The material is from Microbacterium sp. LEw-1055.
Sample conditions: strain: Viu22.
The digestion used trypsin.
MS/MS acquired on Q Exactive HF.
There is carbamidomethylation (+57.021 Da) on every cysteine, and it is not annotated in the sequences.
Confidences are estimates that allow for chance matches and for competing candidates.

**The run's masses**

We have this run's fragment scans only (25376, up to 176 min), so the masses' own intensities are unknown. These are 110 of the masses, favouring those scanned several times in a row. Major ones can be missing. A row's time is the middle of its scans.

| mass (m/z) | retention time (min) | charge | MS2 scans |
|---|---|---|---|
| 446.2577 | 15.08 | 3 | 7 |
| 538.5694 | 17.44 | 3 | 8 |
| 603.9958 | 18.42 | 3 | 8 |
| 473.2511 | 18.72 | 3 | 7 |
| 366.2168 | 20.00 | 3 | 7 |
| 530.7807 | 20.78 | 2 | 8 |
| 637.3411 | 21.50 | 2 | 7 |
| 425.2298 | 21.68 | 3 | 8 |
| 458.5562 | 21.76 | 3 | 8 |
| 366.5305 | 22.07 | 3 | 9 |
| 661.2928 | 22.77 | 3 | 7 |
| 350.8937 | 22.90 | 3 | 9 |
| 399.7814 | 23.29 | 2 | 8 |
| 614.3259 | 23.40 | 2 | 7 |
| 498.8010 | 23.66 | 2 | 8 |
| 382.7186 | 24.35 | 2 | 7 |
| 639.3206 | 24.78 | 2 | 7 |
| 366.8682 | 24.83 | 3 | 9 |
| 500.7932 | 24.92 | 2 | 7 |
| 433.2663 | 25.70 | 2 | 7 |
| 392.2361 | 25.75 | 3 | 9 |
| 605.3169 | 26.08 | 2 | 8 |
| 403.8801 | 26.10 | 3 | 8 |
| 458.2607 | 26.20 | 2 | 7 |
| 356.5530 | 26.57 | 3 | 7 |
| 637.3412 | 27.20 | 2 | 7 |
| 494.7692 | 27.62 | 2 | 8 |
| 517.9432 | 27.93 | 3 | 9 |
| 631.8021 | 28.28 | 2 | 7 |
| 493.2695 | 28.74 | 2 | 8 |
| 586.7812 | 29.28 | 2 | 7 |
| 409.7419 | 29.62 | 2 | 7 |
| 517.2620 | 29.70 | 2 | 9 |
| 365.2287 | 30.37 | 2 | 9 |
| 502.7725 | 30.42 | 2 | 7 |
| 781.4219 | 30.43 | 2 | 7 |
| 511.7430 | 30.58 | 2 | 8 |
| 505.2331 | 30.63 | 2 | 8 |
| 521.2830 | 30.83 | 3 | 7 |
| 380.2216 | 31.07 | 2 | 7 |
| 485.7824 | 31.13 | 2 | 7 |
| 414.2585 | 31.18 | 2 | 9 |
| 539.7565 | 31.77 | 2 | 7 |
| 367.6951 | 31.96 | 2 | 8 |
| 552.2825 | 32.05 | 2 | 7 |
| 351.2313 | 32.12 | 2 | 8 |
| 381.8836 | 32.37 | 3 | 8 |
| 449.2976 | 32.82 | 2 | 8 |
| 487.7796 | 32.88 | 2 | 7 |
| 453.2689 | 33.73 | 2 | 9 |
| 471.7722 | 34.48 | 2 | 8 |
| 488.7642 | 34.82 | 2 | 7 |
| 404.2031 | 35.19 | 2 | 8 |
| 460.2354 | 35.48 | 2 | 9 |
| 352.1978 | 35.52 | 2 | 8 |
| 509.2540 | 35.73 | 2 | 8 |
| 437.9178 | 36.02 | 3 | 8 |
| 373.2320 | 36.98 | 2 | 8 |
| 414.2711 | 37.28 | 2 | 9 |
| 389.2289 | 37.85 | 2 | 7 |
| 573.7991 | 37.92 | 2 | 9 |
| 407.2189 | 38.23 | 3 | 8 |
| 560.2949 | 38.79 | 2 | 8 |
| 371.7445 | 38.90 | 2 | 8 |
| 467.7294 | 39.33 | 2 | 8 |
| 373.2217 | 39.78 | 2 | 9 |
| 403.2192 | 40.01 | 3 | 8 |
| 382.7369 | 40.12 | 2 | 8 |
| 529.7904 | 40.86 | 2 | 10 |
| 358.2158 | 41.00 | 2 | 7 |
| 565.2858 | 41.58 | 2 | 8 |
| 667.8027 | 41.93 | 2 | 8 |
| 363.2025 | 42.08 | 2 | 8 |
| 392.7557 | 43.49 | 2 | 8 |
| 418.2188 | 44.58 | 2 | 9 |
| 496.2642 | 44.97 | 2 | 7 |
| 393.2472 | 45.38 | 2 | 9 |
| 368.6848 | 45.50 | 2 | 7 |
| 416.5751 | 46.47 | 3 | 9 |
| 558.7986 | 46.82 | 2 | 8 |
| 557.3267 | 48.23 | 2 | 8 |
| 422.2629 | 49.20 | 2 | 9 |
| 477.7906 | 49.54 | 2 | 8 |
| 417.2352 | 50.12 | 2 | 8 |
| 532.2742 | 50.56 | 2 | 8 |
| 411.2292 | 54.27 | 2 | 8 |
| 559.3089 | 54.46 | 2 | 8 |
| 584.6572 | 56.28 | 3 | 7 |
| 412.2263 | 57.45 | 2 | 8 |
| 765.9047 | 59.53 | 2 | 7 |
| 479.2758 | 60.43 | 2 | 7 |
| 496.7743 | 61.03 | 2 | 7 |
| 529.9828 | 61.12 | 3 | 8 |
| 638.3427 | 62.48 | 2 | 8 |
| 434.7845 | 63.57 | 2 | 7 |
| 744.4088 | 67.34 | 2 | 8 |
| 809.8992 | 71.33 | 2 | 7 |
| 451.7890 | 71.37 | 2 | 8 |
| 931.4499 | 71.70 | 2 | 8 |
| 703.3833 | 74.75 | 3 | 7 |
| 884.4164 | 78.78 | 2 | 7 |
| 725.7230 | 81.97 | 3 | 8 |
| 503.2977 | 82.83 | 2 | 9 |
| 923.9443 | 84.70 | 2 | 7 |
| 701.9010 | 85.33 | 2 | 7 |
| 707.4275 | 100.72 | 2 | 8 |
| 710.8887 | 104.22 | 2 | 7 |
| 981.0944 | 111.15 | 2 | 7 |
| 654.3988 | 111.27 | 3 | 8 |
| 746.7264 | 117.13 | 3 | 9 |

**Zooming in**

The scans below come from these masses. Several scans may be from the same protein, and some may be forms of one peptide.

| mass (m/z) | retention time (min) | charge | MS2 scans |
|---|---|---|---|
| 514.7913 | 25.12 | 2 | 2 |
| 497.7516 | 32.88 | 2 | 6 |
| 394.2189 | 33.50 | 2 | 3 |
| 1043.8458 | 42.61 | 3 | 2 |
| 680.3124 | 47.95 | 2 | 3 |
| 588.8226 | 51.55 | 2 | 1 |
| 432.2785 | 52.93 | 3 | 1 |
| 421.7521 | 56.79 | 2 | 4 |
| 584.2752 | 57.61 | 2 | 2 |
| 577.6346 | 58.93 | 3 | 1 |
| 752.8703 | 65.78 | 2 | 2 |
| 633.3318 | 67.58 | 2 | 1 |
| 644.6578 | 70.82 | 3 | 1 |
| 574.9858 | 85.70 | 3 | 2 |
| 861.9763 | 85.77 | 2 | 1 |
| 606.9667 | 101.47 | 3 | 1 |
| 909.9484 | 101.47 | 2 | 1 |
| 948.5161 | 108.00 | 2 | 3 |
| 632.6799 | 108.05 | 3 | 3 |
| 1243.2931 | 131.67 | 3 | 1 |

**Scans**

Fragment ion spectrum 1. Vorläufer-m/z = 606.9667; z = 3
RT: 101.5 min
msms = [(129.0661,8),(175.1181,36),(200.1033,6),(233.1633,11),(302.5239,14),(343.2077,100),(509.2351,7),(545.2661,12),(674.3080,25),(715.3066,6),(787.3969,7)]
Marked peaks:
y1 +R 175.1181
y3 +PA 343.2077
y5 +SD 545.2661
y6 +E 674.3080
y7 +L 787.3969
b2 +AG 129.0661
b3 +A 200.1033
Putative peptide: AGASVEEAVAFLESDPAR, probable

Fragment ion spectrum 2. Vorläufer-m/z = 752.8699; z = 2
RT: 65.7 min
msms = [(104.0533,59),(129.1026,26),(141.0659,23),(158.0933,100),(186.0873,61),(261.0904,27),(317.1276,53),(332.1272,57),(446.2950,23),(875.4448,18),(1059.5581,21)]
Marked peaks:
y4 446.2950
y8 875.4448
y10 +AI 1059.5581
b2 +NA 186.0873
b3 +M 317.1276
y1-18 129.1026
a2 158.0933
internal ME 261.0904
internal AME 332.1272
immonium M 104.0533
Putative peptide: NAMEAIQADDSVLK, probable

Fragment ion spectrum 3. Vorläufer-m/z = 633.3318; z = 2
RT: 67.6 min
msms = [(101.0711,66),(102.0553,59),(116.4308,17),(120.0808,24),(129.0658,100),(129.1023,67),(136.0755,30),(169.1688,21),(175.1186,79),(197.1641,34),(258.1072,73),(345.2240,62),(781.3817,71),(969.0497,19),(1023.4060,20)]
Marked peaks:
y1 +R 175.1186
y3 +GI 345.2240
y7 781.3817
b2 +GA 129.0658
b3 +E 258.1072
a2 101.0711
immonium E 102.0553
immonium Y 136.0755
Putative peptide: GAELLGYTDGIR at M+1, probable

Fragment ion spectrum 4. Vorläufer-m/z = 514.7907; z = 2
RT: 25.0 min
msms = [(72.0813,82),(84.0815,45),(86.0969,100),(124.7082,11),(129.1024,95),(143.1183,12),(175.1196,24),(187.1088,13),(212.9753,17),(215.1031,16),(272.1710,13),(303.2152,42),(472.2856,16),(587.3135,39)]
Marked peaks:
y1 +R 175.1196
y2 +P 272.1710
y4 +VT 472.2856
y5 +D 587.3135
b2 +VD 215.1031
a2 187.1088
immonium V 72.0813
immonium K-17 84.0815
Putative peptide: VDVKDVTPR, confident

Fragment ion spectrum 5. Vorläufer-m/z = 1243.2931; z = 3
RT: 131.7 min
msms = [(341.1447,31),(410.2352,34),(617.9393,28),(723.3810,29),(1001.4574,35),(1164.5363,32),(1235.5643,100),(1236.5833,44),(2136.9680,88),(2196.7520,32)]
Marked peaks:
y6 723.3810
y8 +YD 1001.4574
y9 +Y 1164.5363
y10 +A 1235.5643
b3-17 341.1447
Putative peptide: QQTIPALQDGSINLIPEYNGNLLAYYDTAFTQR, possible

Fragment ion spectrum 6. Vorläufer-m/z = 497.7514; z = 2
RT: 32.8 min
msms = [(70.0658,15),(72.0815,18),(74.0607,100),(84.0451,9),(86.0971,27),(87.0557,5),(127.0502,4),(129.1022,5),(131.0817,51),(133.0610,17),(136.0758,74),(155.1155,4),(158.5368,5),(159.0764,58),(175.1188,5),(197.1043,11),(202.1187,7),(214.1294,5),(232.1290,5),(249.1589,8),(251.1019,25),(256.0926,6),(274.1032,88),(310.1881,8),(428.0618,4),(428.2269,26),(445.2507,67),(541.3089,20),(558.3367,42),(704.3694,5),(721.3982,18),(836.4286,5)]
Marked peaks:
y1 +N 133.0610
y2 +V 232.1290
y4 +GR 445.2507
y5 +L 558.3367
y6 +Y 721.3982
y7 +D 836.4286
b2 +TG 159.0764
b3 +D 274.1032
y4-17 428.2269
y5-17 541.3089
y6-17 704.3694
b3-18 256.0926
a1 74.0607
a2 131.0817
internal GR 214.1294
immonium V 72.0815
immonium L/I 86.0971
immonium N 87.0557
immonium Y 136.0758
Putative peptide: TGDYLGRVN, confident

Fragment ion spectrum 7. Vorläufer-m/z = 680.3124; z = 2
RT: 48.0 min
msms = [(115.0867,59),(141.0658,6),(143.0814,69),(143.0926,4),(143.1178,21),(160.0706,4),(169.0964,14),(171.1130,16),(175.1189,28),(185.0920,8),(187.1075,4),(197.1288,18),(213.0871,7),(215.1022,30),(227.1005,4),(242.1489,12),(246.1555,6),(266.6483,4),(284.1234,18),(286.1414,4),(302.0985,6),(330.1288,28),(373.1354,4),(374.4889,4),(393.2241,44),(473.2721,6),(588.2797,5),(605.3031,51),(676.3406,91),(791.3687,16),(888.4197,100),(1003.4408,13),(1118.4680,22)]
Marked peaks:
y1 +R 175.1189
y2 +A 246.1555
y3 +F 393.2241
y5 +PD 605.3031
y6 +A 676.3406
y7 +D 791.3687
y8 +P 888.4197
y9 +D 1003.4408
y10 +D 1118.4680
b2 +AA 143.0814
b3 +V 242.1489
y5-17 588.2797
a2 115.0867
internal AV-28 143.1178
internal AP 169.0964
internal AV 171.1130
internal DP-28 185.0920
internal VD-28 187.1075
internal DP 213.0871
internal VD 215.1022
internal PDA 284.1234
internal AVD 286.1414
internal VDD 330.1288
Putative peptide: AAVDDPDAPDFAR, confident

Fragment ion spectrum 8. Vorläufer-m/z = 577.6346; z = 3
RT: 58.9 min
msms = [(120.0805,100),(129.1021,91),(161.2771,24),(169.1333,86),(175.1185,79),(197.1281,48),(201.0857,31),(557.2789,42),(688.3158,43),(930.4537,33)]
Marked peaks:
y1 +R 175.1185
y5 557.2789
y6 +M 688.3158
y8 +EL 930.4537
internal PV-28 169.1333
internal PV 197.1281
immonium F 120.0805
Putative peptide: KVEPVFTELMSAHSR, probable

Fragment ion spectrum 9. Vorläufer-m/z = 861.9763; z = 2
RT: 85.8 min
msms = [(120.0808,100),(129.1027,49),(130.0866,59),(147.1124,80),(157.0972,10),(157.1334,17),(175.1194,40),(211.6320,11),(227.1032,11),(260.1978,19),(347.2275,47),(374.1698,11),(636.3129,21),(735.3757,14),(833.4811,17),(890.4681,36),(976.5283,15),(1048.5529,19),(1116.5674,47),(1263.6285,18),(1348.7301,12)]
Marked peaks:
y1 +K 147.1124
y2 +L 260.1978
y3 +S 347.2275
y7 833.4811
b8 890.4681
b10 +PE 1116.5674
b11 +F 1263.6285
y1-18 129.1027
y1-17 130.0866
a2 157.1334
internal PE 227.1032
internal PEF 374.1698
immonium F 120.0808
Putative peptide: IAASDRYIPEFLSLK, probable

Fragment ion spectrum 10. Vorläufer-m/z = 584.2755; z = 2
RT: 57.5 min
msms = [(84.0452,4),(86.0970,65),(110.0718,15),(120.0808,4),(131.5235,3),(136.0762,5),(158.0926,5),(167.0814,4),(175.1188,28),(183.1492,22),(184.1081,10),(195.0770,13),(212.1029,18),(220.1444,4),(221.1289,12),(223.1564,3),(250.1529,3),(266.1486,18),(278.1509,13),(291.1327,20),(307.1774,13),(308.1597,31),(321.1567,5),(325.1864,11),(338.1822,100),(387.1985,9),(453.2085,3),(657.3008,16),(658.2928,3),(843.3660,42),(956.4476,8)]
Marked peaks:
y1 +R 175.1188
y2 +Y 338.1822
y3 +D 453.2085
y5 +GF 657.3008
y7 +GE 843.3660
y8 +L 956.4476
b2 +NP 212.1029
b3 +L 325.1864
y1-17 158.0926
y2-17 321.1567
b2-17 195.0770
b3-18 307.1774
b3-17 308.1597
a2 184.1081
immonium E-18 84.0452
immonium L/I 86.0970
immonium F 120.0808
immonium Y 136.0762
Putative peptide: NPLGEGFDYR, confident

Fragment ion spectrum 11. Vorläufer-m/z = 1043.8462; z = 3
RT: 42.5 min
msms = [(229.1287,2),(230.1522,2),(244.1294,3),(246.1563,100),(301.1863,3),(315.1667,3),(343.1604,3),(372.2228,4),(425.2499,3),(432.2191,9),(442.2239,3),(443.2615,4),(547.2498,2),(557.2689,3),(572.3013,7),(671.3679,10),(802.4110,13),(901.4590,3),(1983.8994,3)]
Marked peaks:
y2 +AR 246.1563
y4 +AD 432.2191
y5 +D 547.2498
y7 +VR 802.4110
b2 +KT 230.1522
b3 +A 301.1863
b4 +A 372.2228
b5 +A 443.2615
b6 +E 572.3013
b7 +V 671.3679
b9 +ET 901.4590
y2-17 229.1287
b5-18 425.2499
b9-18^2 442.2239
internal TAA 244.1294
internal TAAA 315.1667
internal AAAE 343.1604
Putative peptide: KTAAAEVETPVVEVAGHEGAEHDVRDADAR, probable

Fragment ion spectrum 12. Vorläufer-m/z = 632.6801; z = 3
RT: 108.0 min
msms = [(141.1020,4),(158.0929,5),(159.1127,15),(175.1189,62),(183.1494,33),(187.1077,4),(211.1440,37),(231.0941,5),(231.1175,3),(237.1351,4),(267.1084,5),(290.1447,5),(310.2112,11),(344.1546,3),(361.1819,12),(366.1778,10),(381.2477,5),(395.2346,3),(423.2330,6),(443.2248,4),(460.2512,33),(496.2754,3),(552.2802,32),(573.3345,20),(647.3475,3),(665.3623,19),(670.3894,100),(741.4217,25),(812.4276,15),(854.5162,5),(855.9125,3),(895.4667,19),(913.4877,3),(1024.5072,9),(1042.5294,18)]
Marked peaks:
y1 +R 175.1189
y2 +D 290.1447
y3 +A 361.1819
y4 +V 460.2512
y5 +L 573.3345
y6 +P 670.3894
y7 +A 741.4217
y8 +I 854.5162
b2 +SV 187.1077
b4 +VH 423.2330
b5 +E 552.2802
b6 +L 665.3623
b7 +F 812.4276
b8 +T 913.4877
b9 +E 1042.5294
y1-17 158.0929
y3-17 344.1546
y4-17 443.2248
b6-18 647.3475
b8-18 895.4667
b9-18 1024.5072
a2 159.1127
internal PL-28 183.1494
internal PL 211.1440
internal VH 237.1351
internal HE 267.1084
internal PLV 310.2112
internal VHE 366.1778
internal APLV 381.2477
internal PLVAD 496.2754
Putative peptide: SVVHELFTEIAPLVADR, confident

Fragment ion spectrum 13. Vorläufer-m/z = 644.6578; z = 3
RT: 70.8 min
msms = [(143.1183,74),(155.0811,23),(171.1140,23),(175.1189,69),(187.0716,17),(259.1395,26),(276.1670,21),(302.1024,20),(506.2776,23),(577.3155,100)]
Marked peaks:
y1 +R 175.1189
y2 +T 276.1670
y4 +MV 506.2776
y5 +A 577.3155
b2 +AV 171.1140
y2-17 259.1395
a2 143.1183
internal AD 187.0716
Putative peptide: AVTGLAAGAGADADDVAMVTR, probable

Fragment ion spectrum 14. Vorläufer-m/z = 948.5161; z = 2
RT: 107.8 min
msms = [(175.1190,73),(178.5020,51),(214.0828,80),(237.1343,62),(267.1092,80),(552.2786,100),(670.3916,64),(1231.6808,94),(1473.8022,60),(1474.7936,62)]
The same neutral mass as scan 12, in a different charge state and at about the same time. Shared peaks include that scan's b5, y1 and y6.
Marked peaks:
y1 +R 175.1190
y6 670.3916
y11 1231.6808
y13 +EL 1473.8022
b5 552.2786
internal VH 237.1343
internal HE 267.1092
y13 iso1 1474.7936
Putative peptide: SVVHELFTEIAPLVADR, probable

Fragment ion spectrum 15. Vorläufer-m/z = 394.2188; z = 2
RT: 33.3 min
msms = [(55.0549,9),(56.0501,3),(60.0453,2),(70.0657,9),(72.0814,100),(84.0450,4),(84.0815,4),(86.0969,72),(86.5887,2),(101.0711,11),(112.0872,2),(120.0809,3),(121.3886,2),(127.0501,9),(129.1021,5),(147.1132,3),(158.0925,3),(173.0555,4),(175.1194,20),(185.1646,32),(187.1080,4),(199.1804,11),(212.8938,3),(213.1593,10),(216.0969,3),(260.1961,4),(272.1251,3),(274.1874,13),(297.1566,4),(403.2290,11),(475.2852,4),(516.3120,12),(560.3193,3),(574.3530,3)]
Marked peaks:
y1 +R 175.1194
y2 +V 274.1874
y3 +E 403.2290
y4 +L 516.3120
b2 +GD 173.0555
b3 +V 272.1251
y1-17 158.0925
internal VL-28 185.1646
internal VL 213.1593
immonium V 72.0814
immonium E-18 84.0450
immonium L/I 86.0969
immonium R-17 112.0872
Putative peptide: GDVLEVR, confident

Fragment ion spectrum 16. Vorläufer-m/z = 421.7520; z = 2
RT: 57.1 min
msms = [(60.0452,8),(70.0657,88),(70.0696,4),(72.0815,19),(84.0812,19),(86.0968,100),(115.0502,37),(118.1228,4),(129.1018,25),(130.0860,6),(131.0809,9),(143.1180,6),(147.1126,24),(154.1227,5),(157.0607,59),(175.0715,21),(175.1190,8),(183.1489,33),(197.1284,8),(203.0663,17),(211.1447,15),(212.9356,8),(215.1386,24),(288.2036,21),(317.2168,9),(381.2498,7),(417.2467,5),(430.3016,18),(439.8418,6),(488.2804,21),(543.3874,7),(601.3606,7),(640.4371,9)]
Marked peaks:
y1 +K 147.1126
y3 +GL 317.2168
y4 +L 430.3016
y5 +L 543.3874
y6 +P 640.4371
b2 +SD 203.0663
y1-18 129.1018
y1-17 130.0860
a1 60.0452
a2 175.0715
internal PL-28 183.1489
internal PL 211.1447
internal PLLG 381.2498
immonium P 70.0657
immonium K-17 84.0812
immonium L/I 86.0968
Putative peptide: SDPLLGLK, confident

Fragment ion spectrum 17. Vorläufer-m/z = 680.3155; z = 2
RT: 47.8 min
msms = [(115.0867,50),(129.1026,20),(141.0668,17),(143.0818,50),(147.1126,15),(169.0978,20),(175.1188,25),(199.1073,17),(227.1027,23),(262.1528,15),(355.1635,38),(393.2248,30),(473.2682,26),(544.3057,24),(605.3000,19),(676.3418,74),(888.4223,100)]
Same precursor as scan 7 and at about the same time. The peaks in common include scan 7's b2, y1, y3, y5, y6 and y8.
Marked peaks:
y1 +R 175.1188
y3 +FA 393.2248
y5 +PD 605.3000
y6 +A 676.3418
y8 +PD 888.4223
b2 +AA 143.0818
a2 115.0867
internal AP 169.0978
Putative peptide: AAVDDPDAPDFAR, confident

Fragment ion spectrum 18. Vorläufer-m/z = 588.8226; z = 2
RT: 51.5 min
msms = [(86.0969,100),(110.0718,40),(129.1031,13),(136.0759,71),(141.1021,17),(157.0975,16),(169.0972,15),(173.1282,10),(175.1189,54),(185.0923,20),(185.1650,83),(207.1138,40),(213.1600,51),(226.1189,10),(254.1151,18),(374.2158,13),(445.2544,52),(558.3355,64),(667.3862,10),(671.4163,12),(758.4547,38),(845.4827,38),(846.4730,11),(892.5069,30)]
Marked peaks:
y1 +R 175.1189
y4 +GAA 374.2158
y5 +A 445.2544
y6 +I 558.3355
y7 +I 671.4163
y8 +S 758.4547
y9 +S 845.4827
a2 207.1138
internal AP-28 141.1021
internal PS-28 157.0975
internal AP 169.0972
internal PS 185.0923
immonium L/I 86.0969
immonium Y 136.0759
Putative peptide: YAPSSIIAGAAR, confident

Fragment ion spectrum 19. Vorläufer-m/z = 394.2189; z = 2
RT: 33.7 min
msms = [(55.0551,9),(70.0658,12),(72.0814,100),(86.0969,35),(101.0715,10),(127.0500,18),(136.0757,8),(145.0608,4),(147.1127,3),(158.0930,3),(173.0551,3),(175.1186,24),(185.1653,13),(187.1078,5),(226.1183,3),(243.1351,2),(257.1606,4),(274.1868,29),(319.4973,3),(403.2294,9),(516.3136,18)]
The same precursor as scan 15 and at about the same time. Shared peaks include that scan's b2, y1, y2, y3 and y4.
Marked peaks:
y1 +R 175.1186
y2 +V 274.1868
y3 +E 403.2294
y4 +L 516.3136
b2 +GD 173.0551
y1-17 158.0930
y2-17 257.1606
a2 145.0608
internal LE 243.1351
immonium V 72.0814
immonium L/I 86.0969
Putative peptide: GDVLEVR, confident

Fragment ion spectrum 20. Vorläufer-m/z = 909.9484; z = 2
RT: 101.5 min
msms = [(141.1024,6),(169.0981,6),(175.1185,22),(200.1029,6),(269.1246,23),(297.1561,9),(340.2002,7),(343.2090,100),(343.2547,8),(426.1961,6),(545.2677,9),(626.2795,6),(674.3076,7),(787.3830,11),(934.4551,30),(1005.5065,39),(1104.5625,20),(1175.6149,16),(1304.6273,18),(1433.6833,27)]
Same neutral mass as scan 1, at another charge and at about the same time. The peaks in common include that scan's b3, y1, y3, y5, y6 and y7.
Marked peaks:
y1 +R 175.1185
y3 +PA 343.2090
y5 +SD 545.2677
y6 +E 674.3076
y7 +L 787.3830
y8 +F 934.4551
y9 +A 1005.5065
y10 +V 1104.5625
y11 +A 1175.6149
y12 +E 1304.6273
y13 +E 1433.6833
b3 +AGA 200.1029
b4-18 269.1246
b7-18 626.2795
internal PA-28 141.1024
internal PA 169.0981
Putative peptide: AGASVEEAVAFLESDPAR, confident

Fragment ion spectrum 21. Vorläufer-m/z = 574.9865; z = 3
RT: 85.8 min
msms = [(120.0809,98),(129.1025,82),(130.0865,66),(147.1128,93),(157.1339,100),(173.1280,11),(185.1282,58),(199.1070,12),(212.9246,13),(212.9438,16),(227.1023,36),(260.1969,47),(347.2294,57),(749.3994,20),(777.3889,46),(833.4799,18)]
The same neutral mass as scan 9, at another charge and at about the same time. Recurring here: that scan's y1, y2, y3 and y7.
Marked peaks:
y1 +K 147.1128
y2 +L 260.1969
y3 +S 347.2294
y7 833.4799
b2 +IA 185.1282
b7 777.3889
y1-18 129.1025
y1-17 130.0865
a2 157.1339
a7 749.3994
internal PE-28 199.1070
internal PE 227.1023
immonium F 120.0809
Putative peptide: IAASDRYIPEFLSLK, probable

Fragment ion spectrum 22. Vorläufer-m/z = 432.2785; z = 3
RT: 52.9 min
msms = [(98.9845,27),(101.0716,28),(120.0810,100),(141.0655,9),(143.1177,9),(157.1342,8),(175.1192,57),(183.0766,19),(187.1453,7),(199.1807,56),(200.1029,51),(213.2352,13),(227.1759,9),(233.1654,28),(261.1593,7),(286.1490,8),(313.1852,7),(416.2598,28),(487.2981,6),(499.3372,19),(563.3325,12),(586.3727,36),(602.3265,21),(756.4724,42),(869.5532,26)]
Marked peaks:
y1 +R 175.1192
y4 +PVK 499.3372
y5 +S 586.3727
y7 +GI 756.4724
y8 +L 869.5532
b2 +IL 227.1759
a2 199.1807
internal LAQ 313.1852
immonium Q 101.0716
Putative peptide: ILAQLGISPVKR, confident

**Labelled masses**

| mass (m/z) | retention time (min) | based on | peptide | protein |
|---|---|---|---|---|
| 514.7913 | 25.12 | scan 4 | VDVKDVTPR | - |
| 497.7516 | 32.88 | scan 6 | TGDYLGRVN | - |
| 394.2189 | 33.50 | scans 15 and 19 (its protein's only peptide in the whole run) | GDVLEVR | khpA (rests on one peptide) |
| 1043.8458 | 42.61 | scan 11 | KTAAAEVETPVVEVAGHEGAEHDVRDADAR | - |
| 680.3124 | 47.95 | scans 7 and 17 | AAVDDPDAPDFAR | - |
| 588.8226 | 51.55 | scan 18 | YAPSSIIAGAAR | - |
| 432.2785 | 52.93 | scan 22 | ILAQLGISPVKR | - |
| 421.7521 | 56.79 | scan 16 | SDPLLGLK | - |
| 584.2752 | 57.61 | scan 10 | NPLGEGFDYR | - |
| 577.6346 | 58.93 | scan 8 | KVEPVFTELMSAHSR | - |
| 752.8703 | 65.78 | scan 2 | NAMEAIQADDSVLK | - |
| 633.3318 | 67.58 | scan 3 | GAELLGYTDGIR at M+1 | - |
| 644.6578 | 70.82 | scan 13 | AVTGLAAGAGADADDVAMVTR | - |
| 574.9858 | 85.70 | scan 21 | IAASDRYIPEFLSLK | serC |
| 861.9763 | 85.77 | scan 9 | IAASDRYIPEFLSLK | serC |
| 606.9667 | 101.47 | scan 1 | AGASVEEAVAFLESDPAR | - |
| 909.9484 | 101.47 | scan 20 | AGASVEEAVAFLESDPAR | - |
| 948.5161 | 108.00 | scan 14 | SVVHELFTEIAPLVADR | - |
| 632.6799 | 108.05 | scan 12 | SVVHELFTEIAPLVADR | - |
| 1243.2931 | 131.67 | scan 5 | QQTIPALQDGSINLIPEYNGNLLAYYDTAFTQR (uncertain) | - |